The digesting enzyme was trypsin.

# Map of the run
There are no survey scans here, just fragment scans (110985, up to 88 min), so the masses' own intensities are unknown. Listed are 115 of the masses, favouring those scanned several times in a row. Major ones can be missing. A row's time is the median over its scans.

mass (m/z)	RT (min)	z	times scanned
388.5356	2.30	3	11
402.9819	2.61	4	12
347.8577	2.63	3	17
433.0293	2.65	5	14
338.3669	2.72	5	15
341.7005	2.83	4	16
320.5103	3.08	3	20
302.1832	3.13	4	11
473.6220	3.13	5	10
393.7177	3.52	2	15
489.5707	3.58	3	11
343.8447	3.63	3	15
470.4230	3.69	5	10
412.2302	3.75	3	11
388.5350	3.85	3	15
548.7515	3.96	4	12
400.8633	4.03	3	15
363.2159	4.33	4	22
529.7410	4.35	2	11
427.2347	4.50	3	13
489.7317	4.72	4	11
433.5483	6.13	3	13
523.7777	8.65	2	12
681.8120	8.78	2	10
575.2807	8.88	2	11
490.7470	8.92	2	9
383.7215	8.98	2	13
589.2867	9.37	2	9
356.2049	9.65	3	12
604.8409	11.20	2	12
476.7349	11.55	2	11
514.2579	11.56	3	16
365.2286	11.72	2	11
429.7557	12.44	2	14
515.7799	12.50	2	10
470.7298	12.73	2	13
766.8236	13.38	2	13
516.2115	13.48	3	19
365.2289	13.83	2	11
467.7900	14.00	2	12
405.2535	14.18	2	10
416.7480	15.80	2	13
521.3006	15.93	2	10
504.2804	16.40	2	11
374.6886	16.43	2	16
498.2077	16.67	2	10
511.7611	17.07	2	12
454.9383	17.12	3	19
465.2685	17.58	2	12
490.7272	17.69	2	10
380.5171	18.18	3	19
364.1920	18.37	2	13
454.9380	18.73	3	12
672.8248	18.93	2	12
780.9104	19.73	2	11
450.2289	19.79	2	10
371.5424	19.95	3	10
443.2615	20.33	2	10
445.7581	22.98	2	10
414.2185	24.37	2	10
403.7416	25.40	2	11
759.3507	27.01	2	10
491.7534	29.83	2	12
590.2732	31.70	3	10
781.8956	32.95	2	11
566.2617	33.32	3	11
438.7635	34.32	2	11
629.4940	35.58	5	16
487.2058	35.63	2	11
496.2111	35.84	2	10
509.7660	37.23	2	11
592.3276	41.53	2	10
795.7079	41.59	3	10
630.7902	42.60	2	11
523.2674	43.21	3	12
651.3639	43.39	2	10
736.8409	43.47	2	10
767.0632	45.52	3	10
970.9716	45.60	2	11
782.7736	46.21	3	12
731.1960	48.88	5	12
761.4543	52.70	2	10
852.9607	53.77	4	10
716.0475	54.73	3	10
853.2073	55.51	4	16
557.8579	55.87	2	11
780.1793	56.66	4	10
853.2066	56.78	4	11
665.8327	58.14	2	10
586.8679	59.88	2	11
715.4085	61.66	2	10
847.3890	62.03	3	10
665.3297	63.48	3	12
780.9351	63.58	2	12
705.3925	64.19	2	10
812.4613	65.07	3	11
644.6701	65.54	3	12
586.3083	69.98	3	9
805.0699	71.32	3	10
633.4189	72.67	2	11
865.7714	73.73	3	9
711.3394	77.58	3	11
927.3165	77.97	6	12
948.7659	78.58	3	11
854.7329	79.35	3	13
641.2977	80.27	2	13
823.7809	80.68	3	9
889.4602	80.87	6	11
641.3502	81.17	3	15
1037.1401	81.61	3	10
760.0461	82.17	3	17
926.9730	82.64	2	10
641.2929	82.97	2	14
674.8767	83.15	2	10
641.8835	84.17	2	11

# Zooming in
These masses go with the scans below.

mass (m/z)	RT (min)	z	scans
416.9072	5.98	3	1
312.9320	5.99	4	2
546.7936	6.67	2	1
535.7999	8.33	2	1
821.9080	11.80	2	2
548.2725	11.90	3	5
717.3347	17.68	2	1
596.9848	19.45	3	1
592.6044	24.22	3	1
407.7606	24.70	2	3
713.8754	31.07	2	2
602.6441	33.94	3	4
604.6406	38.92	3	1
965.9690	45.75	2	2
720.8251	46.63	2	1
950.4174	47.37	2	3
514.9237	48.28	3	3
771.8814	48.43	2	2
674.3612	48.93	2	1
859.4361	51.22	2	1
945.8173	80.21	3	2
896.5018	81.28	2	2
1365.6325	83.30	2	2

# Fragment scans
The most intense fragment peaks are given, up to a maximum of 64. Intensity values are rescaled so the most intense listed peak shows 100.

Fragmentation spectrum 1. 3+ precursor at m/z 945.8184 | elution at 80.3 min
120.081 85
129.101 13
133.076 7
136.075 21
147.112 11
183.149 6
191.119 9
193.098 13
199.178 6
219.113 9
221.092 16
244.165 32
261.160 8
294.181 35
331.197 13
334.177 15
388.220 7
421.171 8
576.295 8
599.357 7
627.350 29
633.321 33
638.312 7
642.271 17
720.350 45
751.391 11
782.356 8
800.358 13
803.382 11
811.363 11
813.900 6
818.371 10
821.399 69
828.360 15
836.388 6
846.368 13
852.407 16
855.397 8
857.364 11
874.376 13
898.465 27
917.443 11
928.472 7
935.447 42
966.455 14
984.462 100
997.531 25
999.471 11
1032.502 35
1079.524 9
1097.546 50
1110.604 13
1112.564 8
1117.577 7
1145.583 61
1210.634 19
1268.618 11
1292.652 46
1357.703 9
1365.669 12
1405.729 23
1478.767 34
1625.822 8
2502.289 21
Annotated peaks: 120.081 -> imm. F, 129.101 -> y(1)-H2O, 136.075 -> imm. Y, 147.112 -> y(1), 193.098 -> a(2), 221.092 -> b(2), 244.165 -> y(2), 261.160 -> internal-LF, 294.181 -> internal-PPV, 331.197 -> y(3), 334.177 -> b(3), 388.220 -> y(4), 576.295 -> y(6), 599.357 -> a(6), 627.350 -> b(6), 633.321 -> y(7), 642.271 -> internal-PVNSED, 720.350 -> y(8), 803.382 -> y(9)-H2O, 821.399 -> y(9), 966.455 -> y(10)-H2O, 984.462 -> y(10), 1097.546 -> y(11), 1145.583 -> y(22)-H2O²⁺, 1210.634 -> y(12), 1268.618 -> b(12), 1357.703 -> y(13), 1365.669 -> b(13), 1478.767 -> b(14), 1625.822 -> b(15), 2502.289 -> y(24)
Best candidate: GYLPPVPVNSEDPLFLLYTSGSTGSPK - very high

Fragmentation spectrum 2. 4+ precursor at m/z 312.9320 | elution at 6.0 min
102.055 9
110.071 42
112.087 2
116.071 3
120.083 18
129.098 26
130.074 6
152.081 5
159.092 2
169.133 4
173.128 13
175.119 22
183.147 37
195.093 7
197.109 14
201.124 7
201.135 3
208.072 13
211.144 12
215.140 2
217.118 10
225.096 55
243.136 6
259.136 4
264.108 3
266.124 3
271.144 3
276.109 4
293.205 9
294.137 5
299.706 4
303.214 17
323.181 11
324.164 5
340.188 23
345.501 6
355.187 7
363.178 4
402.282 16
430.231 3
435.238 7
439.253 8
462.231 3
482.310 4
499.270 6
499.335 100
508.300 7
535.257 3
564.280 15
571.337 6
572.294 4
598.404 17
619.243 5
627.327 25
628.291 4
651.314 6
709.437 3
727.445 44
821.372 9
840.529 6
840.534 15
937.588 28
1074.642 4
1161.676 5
Annotated peaks: 102.055 -> imm. E, 110.071 -> imm. H, 112.087 -> imm. R-NH3, 175.119 -> y(1), 211.144 -> internal-PI, 215.140 -> internal-IE-CO, 243.136 -> internal-IE, 299.706 -> y(5)²⁺, 303.214 -> y(2), 340.188 -> internal-PIE, 402.282 -> y(3), 435.238 -> internal-SHPI, 439.253 -> internal-PIEV, 482.310 -> y(4)-NH3, 499.335 -> y(4), 598.404 -> y(5), 651.314 -> b(6), 709.437 -> y(6)-H2O, 727.445 -> y(6), 840.529 -> y(7), 937.588 -> y(8), 1074.642 -> y(9), 1161.676 -> y(10)
Best candidate: SSHPIEVPVKR - very high

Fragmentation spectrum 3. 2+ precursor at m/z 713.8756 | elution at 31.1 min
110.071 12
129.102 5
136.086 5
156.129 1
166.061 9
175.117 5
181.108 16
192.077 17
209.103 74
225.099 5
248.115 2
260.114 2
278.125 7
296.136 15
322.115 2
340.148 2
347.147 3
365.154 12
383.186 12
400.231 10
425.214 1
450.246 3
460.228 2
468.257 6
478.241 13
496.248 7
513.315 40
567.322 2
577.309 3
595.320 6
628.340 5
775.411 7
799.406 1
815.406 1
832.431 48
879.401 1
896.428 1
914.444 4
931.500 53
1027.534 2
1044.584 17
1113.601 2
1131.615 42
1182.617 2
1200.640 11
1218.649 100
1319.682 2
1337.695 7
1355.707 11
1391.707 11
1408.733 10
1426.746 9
Annotated peaks: 110.071 -> imm. H, 175.117 -> y(1), 181.108 -> a(2), 209.103 -> b(2), 225.099 -> internal-HS, 278.125 -> b(3)-H2O, 296.136 -> b(3), 365.154 -> b(4)-H2O, 400.231 -> y(3), 425.214 -> internal-HSSI, 468.257 -> a(5), 478.241 -> b(5)-H2O, 496.248 -> b(5), 513.315 -> y(4), 567.322 -> a(6), 577.309 -> b(6)-H2O, 595.320 -> b(6), 628.340 -> y(5), 775.411 -> y(6), 799.406 -> b(8), 815.406 -> y(7)-NH3, 832.431 -> y(7), 896.428 -> b(9)-H2O, 914.444 -> b(9), 931.500 -> y(8), 1044.584 -> y(9), 1113.601 -> y(10)-H2O, 1131.615 -> y(10), 1200.640 -> y(11)-H2O, 1218.649 -> y(11), 1337.695 -> y(12)-H2O, 1355.707 -> y(12), 1426.746 -> prec
Best candidate: AHSSIVGFDLPQR - very high

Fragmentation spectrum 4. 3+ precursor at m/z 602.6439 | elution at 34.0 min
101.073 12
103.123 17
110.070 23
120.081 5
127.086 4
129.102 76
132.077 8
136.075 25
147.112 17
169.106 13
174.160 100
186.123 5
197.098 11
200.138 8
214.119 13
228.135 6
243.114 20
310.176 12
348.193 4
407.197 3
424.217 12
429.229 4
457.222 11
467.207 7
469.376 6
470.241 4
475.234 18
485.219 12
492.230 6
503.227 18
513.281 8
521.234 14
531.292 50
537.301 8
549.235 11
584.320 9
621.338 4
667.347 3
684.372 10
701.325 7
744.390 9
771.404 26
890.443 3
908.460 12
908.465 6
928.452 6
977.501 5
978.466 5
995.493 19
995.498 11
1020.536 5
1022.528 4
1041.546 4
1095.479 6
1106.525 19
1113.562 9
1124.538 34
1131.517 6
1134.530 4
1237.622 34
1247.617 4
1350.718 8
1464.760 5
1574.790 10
Annotated peaks: 110.070 -> imm. H, 120.081 -> imm. F, 129.102 -> y(1)-H2O, 136.075 -> imm. Y, 147.112 -> y(1), 186.123 -> a(2), 214.119 -> b(2), 310.176 -> y(2), 348.193 -> internal-SFI, 407.197 -> y(3)-NH3, 424.217 -> y(3), 537.301 -> y(4), 667.347 -> y(5)-NH3, 684.372 -> y(5), 771.404 -> y(6), 890.443 -> y(7)-H2O, 908.465 -> y(7), 978.466 -> y(8)-NH3, 995.493 -> y(8), 1106.525 -> y(9)-H2O, 1124.538 -> y(9), 1237.622 -> y(10), 1350.718 -> y(11), 1464.760 -> y(12), 1574.790 -> y(13)-H2O
Best candidate: VNQNLLESHSFINYK - very high

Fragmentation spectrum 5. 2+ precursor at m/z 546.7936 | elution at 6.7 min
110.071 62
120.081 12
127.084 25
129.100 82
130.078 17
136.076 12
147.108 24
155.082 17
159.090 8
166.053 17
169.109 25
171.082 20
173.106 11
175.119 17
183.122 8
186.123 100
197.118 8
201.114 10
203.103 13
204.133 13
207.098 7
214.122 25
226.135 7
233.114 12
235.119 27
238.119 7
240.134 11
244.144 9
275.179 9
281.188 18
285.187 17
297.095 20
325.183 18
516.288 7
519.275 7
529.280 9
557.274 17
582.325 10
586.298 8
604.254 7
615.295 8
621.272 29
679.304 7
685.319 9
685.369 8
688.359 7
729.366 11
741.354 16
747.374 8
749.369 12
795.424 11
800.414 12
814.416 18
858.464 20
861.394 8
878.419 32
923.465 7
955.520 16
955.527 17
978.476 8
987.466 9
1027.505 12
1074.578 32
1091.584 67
Annotated peaks: 110.071 -> imm. H, 186.123 -> y(2)-H2O, 204.133 -> y(2), 235.119 -> b(2), 688.359 -> y(8), 729.366 -> b(8)-H2O, 747.374 -> b(8), 858.464 -> y(10), 955.520 -> y(11)
Best candidate: HPGLGDGIAAGK - high

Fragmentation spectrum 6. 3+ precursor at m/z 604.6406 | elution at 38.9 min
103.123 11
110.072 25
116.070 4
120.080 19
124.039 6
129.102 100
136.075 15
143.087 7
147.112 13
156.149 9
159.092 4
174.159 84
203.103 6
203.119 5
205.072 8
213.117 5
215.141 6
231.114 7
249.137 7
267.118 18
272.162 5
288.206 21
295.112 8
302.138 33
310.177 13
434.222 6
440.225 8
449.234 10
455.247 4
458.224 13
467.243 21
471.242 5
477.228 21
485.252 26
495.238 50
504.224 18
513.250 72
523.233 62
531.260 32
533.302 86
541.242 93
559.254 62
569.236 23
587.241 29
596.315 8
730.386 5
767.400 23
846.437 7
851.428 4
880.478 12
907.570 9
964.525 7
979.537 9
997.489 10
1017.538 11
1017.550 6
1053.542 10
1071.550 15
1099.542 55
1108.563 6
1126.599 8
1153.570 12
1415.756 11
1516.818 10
Annotated peaks: 110.072 -> imm. H, 120.080 -> imm. F, 129.102 -> y(1)-H2O, 136.075 -> imm. Y, 147.112 -> y(1), 231.114 -> b(2)-CH4SO, 267.118 -> a(2), 295.112 -> b(2), 310.177 -> y(2), 767.400 -> y(7), 880.478 -> y(8), 1017.538 -> y(9), 1415.756 -> y(13), 1516.818 -> y(14)
Best candidate: M(ox)FTGIVEHIGTVAEYK picked at isotope +1 - high

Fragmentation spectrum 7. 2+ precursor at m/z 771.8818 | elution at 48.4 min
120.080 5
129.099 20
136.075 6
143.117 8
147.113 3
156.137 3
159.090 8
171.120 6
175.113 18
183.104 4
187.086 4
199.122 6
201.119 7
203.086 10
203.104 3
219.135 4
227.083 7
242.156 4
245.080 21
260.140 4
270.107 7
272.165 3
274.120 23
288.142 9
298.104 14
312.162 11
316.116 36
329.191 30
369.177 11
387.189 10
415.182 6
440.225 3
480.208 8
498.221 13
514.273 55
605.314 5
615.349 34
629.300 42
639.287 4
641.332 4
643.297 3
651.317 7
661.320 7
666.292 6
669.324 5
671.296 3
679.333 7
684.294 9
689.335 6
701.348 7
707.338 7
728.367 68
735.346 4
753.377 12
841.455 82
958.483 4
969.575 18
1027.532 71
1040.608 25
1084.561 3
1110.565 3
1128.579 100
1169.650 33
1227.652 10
Annotated peaks: 159.090 -> imm. W, 245.080 -> b(2), 298.104 -> b(3)-H2O, 312.162 -> y(3)-NH3, 316.116 -> b(3), 329.191 -> y(3), 387.189 -> a(4), 415.182 -> b(4), 440.225 -> y(4)-NH3, 498.221 -> b(5)-H2O, 514.273 -> y(5), 605.314 -> y(11)-H2O²⁺, 629.300 -> y(6), 641.332 -> y(12)-NH3²⁺, 684.294 -> b(6)-H2O, 728.367 -> y(7), 841.455 -> y(8), 1027.532 -> y(9), 1110.565 -> y(10)-H2O, 1128.579 -> y(10), 1227.652 -> y(11)
Best candidate: EDAVTWLVDGQPGR - very high
Further peaks fit a co-eluting peptide: MAAVEAQLLPETLR, 2+, precursor 771.42. Ions: 203.086 -> b(2), 274.120 -> b(3), 615.349 -> y(5), 969.575 -> y(8), 1040.608 -> y(9), 1169.650 -> y(10)

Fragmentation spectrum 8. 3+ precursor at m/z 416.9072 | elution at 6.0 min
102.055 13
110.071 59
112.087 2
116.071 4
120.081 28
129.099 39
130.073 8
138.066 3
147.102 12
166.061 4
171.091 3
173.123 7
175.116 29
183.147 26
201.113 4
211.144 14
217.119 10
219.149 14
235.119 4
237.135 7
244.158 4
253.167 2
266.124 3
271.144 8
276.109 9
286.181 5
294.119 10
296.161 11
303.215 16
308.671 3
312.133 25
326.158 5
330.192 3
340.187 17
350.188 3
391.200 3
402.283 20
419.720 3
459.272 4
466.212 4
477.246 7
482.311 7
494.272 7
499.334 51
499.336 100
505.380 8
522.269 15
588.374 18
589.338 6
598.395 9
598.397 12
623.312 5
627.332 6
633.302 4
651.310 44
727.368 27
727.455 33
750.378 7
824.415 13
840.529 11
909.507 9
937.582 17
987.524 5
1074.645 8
Same neutral mass as scan 2, at another charge and at about the same time. Shared peaks include that scan's y(2), y(3), y(4), y(5), y(6), y(7), y(8) and y(9).
Annotated peaks: 102.055 -> imm. E, 110.071 -> imm. H, 112.087 -> imm. R-NH3, 175.116 -> y(1), 183.147 -> internal-PI-CO, 211.144 -> internal-PI, 235.119 -> internal-HP, 294.119 -> b(3)-H2O, 303.215 -> y(2), 312.133 -> b(3), 326.158 -> b(6)²⁺, 340.187 -> internal-PIE, 402.283 -> y(3), 477.246 -> internal-HPIE, 482.311 -> y(4)-NH3, 494.272 -> a(5), 499.336 -> y(4), 522.269 -> b(5), 598.397 -> y(5), 623.312 -> a(6), 633.302 -> b(6)-H2O, 651.310 -> b(6), 727.455 -> y(6), 750.378 -> b(7), 840.529 -> y(7), 937.582 -> y(8), 1074.645 -> y(9)
Best candidate: SSHPIEVPVKR - very high

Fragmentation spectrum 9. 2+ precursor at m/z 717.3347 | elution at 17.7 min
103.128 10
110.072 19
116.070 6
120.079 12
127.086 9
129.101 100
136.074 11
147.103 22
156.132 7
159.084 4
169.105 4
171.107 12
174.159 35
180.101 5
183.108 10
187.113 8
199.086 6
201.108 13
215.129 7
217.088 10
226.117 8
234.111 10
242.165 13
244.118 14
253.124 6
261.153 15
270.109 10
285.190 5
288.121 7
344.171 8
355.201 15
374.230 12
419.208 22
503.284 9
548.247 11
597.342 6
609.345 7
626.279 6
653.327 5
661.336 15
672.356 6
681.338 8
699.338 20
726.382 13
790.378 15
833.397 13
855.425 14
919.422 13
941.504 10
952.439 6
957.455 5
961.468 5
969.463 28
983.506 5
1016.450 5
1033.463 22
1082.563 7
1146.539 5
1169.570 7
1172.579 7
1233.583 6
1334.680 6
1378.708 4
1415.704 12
Annotated peaks: 270.109 -> b(3)-H2O, 288.121 -> b(3), 419.208 -> y(3), 548.247 -> y(4), 626.279 -> b(6)-H2O, 661.336 -> y(5), 726.382 -> y(6)-CH4SO, 790.378 -> y(6), 855.425 -> y(7)-CH4SO, 919.422 -> y(7), 969.463 -> y(8)-CH4SO, 1033.463 -> y(8), 1146.539 -> y(9), 1233.583 -> y(10)
Best candidate: EASLNEELEPM(ox)R - very high

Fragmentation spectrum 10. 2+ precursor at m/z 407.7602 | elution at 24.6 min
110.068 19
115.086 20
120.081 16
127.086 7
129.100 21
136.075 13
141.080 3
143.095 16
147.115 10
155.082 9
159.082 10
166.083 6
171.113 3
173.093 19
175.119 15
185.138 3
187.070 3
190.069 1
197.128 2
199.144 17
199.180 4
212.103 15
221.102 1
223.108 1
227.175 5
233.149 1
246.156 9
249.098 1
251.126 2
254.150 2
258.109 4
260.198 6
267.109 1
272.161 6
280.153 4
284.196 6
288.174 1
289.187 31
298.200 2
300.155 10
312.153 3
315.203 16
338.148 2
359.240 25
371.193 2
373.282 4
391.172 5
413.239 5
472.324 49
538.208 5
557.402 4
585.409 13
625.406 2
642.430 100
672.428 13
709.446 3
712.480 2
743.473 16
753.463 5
Annotated peaks: 155.082 -> b(2)-H2O, 171.113 -> internal-GL, 173.093 -> b(2), 175.119 -> y(1), 199.180 -> internal-LL-CO, 212.103 -> b(3)-H2O, 227.175 -> internal-LL, 246.156 -> y(2), 254.150 -> internal-TGL-H2O, 272.161 -> internal-TGL, 284.196 -> internal-GLL, 359.240 -> y(3), 472.324 -> y(4), 585.409 -> y(5), 625.406 -> y(6)-NH3, 642.430 -> y(6), 743.473 -> y(7)
Best candidate: ATGLLLAR - high; alternatively ATGLLIAR - very low
These differ only by I and L, which have the same mass.

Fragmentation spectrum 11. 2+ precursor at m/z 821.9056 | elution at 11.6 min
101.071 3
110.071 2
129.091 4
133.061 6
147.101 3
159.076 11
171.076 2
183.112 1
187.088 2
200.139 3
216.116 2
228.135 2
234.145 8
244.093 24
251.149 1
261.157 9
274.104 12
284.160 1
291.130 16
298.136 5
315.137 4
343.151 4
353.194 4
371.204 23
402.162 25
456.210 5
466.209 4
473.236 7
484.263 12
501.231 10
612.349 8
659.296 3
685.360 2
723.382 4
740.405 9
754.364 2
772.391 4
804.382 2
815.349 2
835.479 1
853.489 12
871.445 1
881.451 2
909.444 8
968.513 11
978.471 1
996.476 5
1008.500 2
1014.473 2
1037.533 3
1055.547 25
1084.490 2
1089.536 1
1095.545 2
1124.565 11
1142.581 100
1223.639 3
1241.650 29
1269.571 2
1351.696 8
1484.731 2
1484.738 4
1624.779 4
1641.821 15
Annotated peaks: 101.071 -> imm. Q, 110.071 -> imm. H, 159.076 -> b(2), 200.139 -> internal-QV-CO, 228.135 -> internal-QV, 234.145 -> y(2), 244.093 -> internal-DQ, 251.149 -> internal-IH, 274.104 -> b(3), 353.194 -> y(3)-H2O, 371.204 -> y(3), 402.162 -> b(4), 473.236 -> a(5), 501.231 -> b(5), 612.349 -> y(5), 685.360 -> y(12)²⁺, 723.382 -> y(6)-NH3, 740.405 -> y(6), 835.479 -> y(7)-H2O, 853.489 -> y(7), 968.513 -> y(8), 1037.533 -> y(9)-H2O, 1055.547 -> y(9), 1124.565 -> y(10)-H2O, 1142.581 -> y(10), 1223.639 -> y(11)-H2O, 1241.650 -> y(11), 1351.696 -> y(12)-H2O, 1484.731 -> y(13)
Best candidate: SADQVSSDLQQIHSK - very high

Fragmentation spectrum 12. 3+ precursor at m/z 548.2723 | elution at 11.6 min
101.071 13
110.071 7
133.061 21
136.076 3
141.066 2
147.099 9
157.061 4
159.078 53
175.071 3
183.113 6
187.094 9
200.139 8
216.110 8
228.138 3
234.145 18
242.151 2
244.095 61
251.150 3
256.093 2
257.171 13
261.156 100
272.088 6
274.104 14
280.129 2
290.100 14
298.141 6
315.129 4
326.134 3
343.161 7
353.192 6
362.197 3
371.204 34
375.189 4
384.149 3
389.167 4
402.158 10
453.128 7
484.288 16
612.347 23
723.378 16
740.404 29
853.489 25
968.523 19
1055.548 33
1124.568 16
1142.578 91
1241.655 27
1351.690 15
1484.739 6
The same neutral mass as scan 11, at another charge and at about the same time. Shared peaks include scan 11's y(5), y(6), y(7), y(8), y(9), y(10), y(11) and y(13).
Annotated peaks: 101.071 -> imm. Q, 110.071 -> imm. H, 141.066 -> b(2)-H2O, 157.061 -> internal-SS-H2O, 159.078 -> b(2), 175.071 -> internal-SS, 234.145 -> y(2), 242.151 -> internal-LQ, 244.095 -> internal-DQ, 251.150 -> internal-IH, 256.093 -> b(3)-H2O, 272.088 -> internal-SSD-H2O, 274.104 -> b(3), 290.100 -> internal-SSD, 315.129 -> internal-ADQ, 343.161 -> internal-DQV, 353.192 -> y(3)-H2O, 362.197 -> y(6)-NH3²⁺, 371.204 -> y(3), 384.149 -> b(4)-H2O, 389.167 -> internal-VSSD, 402.158 -> b(4), 484.288 -> y(4), 612.347 -> y(5), 723.378 -> y(6)-NH3, 740.404 -> y(6), 853.489 -> y(7), 968.523 -> y(8), 1055.548 -> y(9), 1124.568 -> y(10)-H2O, 1142.578 -> y(10), 1241.655 -> y(11), 1351.690 -> y(12)-H2O, 1484.739 -> y(13)
Best candidate: SADQVSSDLQQIHSK - very high

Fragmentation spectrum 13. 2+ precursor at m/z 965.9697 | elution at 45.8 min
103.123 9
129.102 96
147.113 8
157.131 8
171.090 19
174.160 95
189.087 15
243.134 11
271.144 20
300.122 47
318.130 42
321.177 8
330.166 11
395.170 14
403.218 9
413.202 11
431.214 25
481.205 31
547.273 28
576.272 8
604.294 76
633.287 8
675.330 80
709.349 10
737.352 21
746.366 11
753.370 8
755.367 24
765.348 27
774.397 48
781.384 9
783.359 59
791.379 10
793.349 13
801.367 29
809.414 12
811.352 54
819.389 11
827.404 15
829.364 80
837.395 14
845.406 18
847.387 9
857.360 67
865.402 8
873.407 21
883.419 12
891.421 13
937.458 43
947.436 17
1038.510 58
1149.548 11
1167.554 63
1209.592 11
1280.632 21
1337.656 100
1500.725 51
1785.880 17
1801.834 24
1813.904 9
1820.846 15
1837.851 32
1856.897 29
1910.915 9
Annotated peaks: 129.102 -> y(1)-H2O, 147.113 -> y(1), 189.087 -> b(2), 243.134 -> internal-EL, 300.122 -> b(3)-H2O, 318.130 -> b(3), 321.177 -> y(3), 330.166 -> internal-SEL, 403.218 -> a(4), 413.202 -> b(4)-H2O, 431.214 -> b(4), 547.273 -> y(5), 576.272 -> b(5)-H2O, 604.294 -> y(6), 633.287 -> b(6)-H2O, 675.330 -> y(7), 746.366 -> b(7)-H2O, 774.397 -> y(8), 937.458 -> y(9), 1038.510 -> y(10), 1149.548 -> y(11)-H2O, 1167.554 -> y(11), 1280.632 -> y(12), 1337.656 -> y(13), 1500.725 -> y(14)
Best candidate: TSELYGLETYVAGPESSK - very high

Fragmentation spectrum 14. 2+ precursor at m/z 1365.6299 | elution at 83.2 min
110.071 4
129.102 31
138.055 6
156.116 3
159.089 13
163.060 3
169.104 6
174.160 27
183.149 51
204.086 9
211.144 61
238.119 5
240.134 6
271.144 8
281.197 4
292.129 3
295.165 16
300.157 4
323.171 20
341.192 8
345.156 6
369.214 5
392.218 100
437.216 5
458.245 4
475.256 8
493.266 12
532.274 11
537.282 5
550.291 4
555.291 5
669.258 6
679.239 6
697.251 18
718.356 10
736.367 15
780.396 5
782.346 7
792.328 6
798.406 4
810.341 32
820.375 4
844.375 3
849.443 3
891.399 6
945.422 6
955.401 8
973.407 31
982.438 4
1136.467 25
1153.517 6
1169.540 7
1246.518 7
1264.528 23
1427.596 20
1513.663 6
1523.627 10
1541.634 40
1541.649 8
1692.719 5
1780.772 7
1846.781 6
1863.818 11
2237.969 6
Annotated peaks: 110.071 -> imm. H, 159.089 -> imm. W, 183.149 -> internal-PL-CO, 211.144 -> internal-PL, 240.134 -> internal-PAA, 292.129 -> internal-YQ, 295.165 -> y(2), 345.156 -> internal-WGT, 369.214 -> internal-GTPL, 392.218 -> y(3), 475.256 -> y(4)-H2O, 493.266 -> y(4), 532.274 -> y(5)-H2O, 550.291 -> y(5), 669.258 -> a(5), 697.251 -> b(5), 718.356 -> y(6)-H2O, 736.367 -> y(6), 782.346 -> a(6), 792.328 -> b(6)-H2O, 810.341 -> b(6), 849.443 -> y(7), 955.401 -> b(7)-H2O, 973.407 -> b(7), 1136.467 -> b(8), 1246.518 -> b(9)-H2O, 1264.528 -> b(9), 1427.596 -> b(10), 1523.627 -> b(11)-H2O, 1541.634 -> b(11), 1780.772 -> b(14)
Best candidate: EEDWHLYYQYNPAATIWGTPLY - very high

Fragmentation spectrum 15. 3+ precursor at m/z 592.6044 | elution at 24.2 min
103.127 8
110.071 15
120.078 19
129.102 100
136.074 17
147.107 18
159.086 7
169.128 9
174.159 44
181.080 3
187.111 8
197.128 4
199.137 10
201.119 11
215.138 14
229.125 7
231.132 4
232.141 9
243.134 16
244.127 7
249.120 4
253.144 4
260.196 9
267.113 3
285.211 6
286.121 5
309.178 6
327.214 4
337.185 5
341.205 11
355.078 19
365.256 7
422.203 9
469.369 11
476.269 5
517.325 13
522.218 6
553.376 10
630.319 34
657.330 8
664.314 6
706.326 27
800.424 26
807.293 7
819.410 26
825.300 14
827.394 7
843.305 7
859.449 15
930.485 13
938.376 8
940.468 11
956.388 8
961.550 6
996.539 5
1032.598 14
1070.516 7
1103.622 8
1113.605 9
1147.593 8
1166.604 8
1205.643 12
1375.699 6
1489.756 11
Annotated peaks: 110.071 -> imm. H, 129.102 -> y(1)-H2O, 260.196 -> y(2), 267.113 -> b(2), 476.269 -> y(4), 706.326 -> y(6), 819.410 -> y(7), 825.300 -> b(8)-H2O, 843.305 -> b(8), 938.376 -> b(9)-H2O, 956.388 -> b(9)
Best candidate: EHGTDESSLLDDSELK picked at isotope +1 - high

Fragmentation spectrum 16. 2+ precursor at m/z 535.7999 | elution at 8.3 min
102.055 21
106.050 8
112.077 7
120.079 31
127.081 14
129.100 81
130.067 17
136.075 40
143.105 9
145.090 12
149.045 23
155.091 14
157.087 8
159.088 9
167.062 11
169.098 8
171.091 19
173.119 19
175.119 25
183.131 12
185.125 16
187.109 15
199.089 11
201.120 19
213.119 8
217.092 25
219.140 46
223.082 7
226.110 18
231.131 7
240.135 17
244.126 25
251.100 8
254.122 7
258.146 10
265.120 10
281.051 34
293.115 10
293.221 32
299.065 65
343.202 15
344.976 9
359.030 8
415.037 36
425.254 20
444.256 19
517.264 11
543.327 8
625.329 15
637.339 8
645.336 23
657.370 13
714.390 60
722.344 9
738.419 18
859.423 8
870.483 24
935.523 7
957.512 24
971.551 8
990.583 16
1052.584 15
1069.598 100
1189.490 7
Annotated peaks: 175.119 -> y(1), 201.120 -> b(2), 240.135 -> b(3)-H2O, 258.146 -> b(3), 444.256 -> y(4), 543.327 -> y(5), 657.370 -> y(6), 714.390 -> y(7), 870.483 -> y(9), 957.512 -> y(10)
Best candidate: LSGVGNVTPAR - very high

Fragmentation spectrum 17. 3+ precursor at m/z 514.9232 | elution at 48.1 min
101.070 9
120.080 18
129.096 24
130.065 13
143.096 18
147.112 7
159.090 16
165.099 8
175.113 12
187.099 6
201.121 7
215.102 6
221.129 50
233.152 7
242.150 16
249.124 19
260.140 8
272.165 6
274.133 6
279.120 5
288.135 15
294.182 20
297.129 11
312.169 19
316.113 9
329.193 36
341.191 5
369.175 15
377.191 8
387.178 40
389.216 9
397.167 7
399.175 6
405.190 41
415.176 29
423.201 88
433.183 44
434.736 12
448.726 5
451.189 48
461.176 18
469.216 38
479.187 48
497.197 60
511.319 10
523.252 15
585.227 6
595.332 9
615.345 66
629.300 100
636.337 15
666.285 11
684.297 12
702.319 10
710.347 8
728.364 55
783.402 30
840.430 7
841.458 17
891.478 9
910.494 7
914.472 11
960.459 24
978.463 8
Same neutral mass as scan 7, in a different charge state and at about the same time. The peaks in common include that scan's b(3), b(4), y(3), y(6), y(7) and y(8).
Annotated peaks: 101.070 -> imm. Q, 159.090 -> imm. W, 165.099 -> y(3)²⁺, 249.124 -> y(5)-NH3²⁺, 312.169 -> y(3)-NH3, 316.113 -> b(3), 329.193 -> y(3), 397.167 -> b(4)-H2O, 415.176 -> b(4), 629.300 -> y(6), 684.297 -> b(6)-H2O, 702.319 -> b(6), 710.347 -> y(7)-H2O, 728.364 -> y(7), 841.458 -> y(8), 914.472 -> b(8)
Best candidate: EDAVTWLVDGQPGR - high

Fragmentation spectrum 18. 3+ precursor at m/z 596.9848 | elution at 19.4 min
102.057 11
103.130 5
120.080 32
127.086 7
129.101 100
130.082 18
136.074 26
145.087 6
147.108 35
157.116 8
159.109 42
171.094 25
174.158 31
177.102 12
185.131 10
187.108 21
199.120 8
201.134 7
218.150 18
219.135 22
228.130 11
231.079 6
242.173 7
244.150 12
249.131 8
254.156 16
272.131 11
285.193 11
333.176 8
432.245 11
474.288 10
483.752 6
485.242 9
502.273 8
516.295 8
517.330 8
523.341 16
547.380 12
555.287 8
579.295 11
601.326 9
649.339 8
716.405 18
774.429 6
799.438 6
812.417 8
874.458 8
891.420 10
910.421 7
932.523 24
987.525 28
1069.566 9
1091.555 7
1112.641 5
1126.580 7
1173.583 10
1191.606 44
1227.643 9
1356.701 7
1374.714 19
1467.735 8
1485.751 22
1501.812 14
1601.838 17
Annotated peaks: 120.080 -> imm. F, 187.108 -> b(2), 555.287 -> y(11)-NH3²⁺, 932.523 -> y(9), 1069.566 -> y(10), 1126.580 -> y(11), 1227.643 -> y(12), 1356.701 -> y(13)-H2O, 1374.714 -> y(13), 1485.751 -> y(14)-NH3, 1601.838 -> y(15)
Best candidate: SVVQFTGHGTSNVTVVR picked at isotope +1 - moderate

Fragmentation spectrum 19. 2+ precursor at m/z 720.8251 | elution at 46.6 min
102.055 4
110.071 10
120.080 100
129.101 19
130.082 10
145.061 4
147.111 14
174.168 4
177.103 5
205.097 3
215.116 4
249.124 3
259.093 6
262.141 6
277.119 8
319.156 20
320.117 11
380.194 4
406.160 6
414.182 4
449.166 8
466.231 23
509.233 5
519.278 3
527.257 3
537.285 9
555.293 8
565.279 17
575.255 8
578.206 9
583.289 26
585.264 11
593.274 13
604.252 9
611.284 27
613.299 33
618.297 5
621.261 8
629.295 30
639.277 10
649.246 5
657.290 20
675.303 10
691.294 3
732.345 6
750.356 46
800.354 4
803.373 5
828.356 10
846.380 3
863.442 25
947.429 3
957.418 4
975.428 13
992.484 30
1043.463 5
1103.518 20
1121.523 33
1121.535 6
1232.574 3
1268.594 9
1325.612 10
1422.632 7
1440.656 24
Annotated peaks: 102.055 -> imm. E, 110.071 -> imm. H, 120.080 -> imm. F, 129.101 -> y(1)-H2O, 145.061 -> a(2), 147.111 -> y(1), 177.103 -> internal-GF-CO, 205.097 -> internal-GF, 249.124 -> internal-FE-CO, 259.093 -> internal-EE, 262.141 -> y(2), 277.119 -> internal-FE, 319.156 -> y(3), 380.194 -> internal-EIH, 406.160 -> internal-FEE, 449.166 -> b(4), 466.231 -> y(4), 509.233 -> internal-EEIH, 527.257 -> internal-EIHF, 578.206 -> b(5), 613.299 -> y(5), 691.294 -> b(6), 732.345 -> y(6)-H2O, 750.356 -> y(6), 800.354 -> a(7), 828.356 -> b(7), 863.442 -> y(7), 947.429 -> a(8), 957.418 -> b(8)-H2O, 975.428 -> b(8), 992.484 -> y(8), 1103.518 -> y(9)-H2O, 1121.523 -> y(9), 1268.594 -> y(10), 1325.612 -> y(11)
Best candidate: DGFEEIHFFGDK - very high

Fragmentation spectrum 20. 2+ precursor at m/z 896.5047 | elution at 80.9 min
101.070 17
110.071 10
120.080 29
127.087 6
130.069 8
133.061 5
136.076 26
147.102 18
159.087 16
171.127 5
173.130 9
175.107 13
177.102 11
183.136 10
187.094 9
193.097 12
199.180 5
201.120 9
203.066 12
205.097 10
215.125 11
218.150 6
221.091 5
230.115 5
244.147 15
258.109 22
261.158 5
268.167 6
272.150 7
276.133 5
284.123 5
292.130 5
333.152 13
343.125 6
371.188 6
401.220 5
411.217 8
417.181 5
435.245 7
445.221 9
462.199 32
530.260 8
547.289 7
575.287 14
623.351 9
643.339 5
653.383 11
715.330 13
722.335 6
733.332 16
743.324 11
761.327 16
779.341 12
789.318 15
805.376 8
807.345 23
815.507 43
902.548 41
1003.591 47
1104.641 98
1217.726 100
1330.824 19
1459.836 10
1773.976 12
Annotated peaks: 101.070 -> imm. Q, 120.080 -> imm. F, 177.102 -> a(2), 205.097 -> b(2), 230.115 -> internal-QE-CO, 258.109 -> internal-QE, 261.158 -> internal-LF, 268.167 -> internal-PAV, 276.133 -> internal-FQ, 333.152 -> b(3), 462.199 -> b(4), 547.289 -> a(5), 575.287 -> b(5), 815.507 -> y(7), 902.548 -> y(8), 1003.591 -> y(9), 1104.641 -> y(10), 1217.726 -> y(11), 1330.824 -> y(12), 1459.836 -> y(13)
Best candidate: GFQEILTTSPAVLFIR - very high

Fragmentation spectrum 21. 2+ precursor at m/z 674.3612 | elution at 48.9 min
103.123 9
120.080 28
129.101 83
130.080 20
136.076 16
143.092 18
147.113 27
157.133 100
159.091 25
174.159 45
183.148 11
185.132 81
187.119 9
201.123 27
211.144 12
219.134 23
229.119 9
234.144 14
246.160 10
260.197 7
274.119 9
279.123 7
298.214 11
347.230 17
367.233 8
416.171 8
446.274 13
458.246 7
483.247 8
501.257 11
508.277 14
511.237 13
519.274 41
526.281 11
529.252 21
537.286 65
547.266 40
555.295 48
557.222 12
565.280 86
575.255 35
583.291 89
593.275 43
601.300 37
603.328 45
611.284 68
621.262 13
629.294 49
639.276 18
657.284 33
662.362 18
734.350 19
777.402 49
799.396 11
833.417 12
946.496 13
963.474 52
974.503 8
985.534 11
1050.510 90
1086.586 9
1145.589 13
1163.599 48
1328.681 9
Annotated peaks: 129.101 -> y(1)-H2O, 147.113 -> y(1), 157.133 -> a(2), 159.091 -> imm. W, 234.144 -> y(2), 298.214 -> b(3), 347.230 -> y(3), 367.233 -> b(4)-H2O, 662.362 -> y(6), 777.402 -> y(7), 963.474 -> y(8), 1050.510 -> y(9), 1145.589 -> y(10)-H2O, 1163.599 -> y(10)
Best candidate: AILSWDESVLSK - very high

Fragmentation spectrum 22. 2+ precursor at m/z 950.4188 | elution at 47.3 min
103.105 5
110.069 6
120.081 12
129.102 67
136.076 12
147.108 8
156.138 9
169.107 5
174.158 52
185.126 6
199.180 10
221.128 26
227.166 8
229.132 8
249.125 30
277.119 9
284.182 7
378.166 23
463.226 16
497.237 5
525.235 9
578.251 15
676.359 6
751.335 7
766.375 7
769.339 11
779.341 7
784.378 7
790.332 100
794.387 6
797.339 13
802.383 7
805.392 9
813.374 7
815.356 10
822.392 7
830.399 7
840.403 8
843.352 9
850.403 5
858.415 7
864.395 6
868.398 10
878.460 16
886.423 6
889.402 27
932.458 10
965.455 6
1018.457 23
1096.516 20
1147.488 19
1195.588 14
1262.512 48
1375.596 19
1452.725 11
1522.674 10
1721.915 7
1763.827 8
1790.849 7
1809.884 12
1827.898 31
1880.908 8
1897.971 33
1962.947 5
Annotated peaks: 120.081 -> imm. F, 221.128 -> a(2), 249.125 -> b(2), 277.119 -> internal-FE, 378.166 -> b(3), 463.226 -> y(4), 497.237 -> a(4), 525.235 -> b(4), 578.251 -> y(5), 790.332 -> y(7), 889.402 -> y(8), 1147.488 -> y(10), 1262.512 -> y(11), 1375.596 -> y(12), 1522.674 -> y(13)
Best candidate: TFEFLDEEVPDDSSNR - very high

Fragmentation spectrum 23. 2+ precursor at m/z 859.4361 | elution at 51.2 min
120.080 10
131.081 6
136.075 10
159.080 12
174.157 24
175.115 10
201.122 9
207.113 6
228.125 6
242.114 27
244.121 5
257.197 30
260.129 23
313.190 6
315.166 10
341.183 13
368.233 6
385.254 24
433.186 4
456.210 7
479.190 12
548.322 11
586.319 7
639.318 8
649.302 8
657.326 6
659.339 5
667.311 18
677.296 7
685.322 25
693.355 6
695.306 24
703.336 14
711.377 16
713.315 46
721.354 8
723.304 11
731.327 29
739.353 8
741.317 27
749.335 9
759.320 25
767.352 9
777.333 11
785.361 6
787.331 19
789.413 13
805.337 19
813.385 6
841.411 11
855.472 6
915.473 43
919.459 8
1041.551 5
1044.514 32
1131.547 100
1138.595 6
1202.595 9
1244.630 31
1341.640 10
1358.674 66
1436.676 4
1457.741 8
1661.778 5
Annotated peaks: 120.080 -> imm. F, 131.081 -> a(2), 136.075 -> imm. Y, 201.122 -> internal-TV, 242.114 -> b(3)-H2O, 315.166 -> internal-TVN, 341.183 -> b(4)-H2O, 368.233 -> y(3)-NH3, 385.254 -> y(3), 456.210 -> b(5)-NH3, 548.322 -> y(4), 586.319 -> b(6), 711.377 -> y(5), 785.361 -> b(8)-NH3, 841.411 -> b(9)-H2O, 915.473 -> y(7), 1044.514 -> y(8), 1131.547 -> y(9), 1244.630 -> y(10), 1341.640 -> y(11)-NH3, 1358.674 -> y(11), 1457.741 -> y(12)
Best candidate: SATVNLSEGFYYPLR picked at isotope +1 - very high

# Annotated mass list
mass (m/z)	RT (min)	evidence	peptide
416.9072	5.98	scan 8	SSHPIEVPVKR
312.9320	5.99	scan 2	SSHPIEVPVKR
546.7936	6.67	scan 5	HPGLGDGIAAGK
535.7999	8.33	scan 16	LSGVGNVTPAR
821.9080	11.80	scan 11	SADQVSSDLQQIHSK
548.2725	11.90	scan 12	SADQVSSDLQQIHSK
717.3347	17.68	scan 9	EASLNEELEPM(ox)R
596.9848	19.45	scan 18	SVVQFTGHGTSNVTVVR picked at isotope +1 (uncertain)
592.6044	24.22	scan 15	EHGTDESSLLDDSELK picked at isotope +1
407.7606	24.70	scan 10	ATGLLLAR
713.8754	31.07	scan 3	AHSSIVGFDLPQR
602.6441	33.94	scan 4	VNQNLLESHSFINYK
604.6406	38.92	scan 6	M(ox)FTGIVEHIGTVAEYK picked at isotope +1
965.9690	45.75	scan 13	TSELYGLETYVAGPESSK
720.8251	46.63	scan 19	DGFEEIHFFGDK
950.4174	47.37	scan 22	TFEFLDEEVPDDSSNR
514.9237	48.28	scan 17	EDAVTWLVDGQPGR
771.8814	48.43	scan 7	EDAVTWLVDGQPGR
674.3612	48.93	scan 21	AILSWDESVLSK
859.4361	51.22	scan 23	SATVNLSEGFYYPLR picked at isotope +1
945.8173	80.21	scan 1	GYLPPVPVNSEDPLFLLYTSGSTGSPK
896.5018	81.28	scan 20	GFQEILTTSPAVLFIR
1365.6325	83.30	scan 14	EEDWHLYYQYNPAATIWGTPLY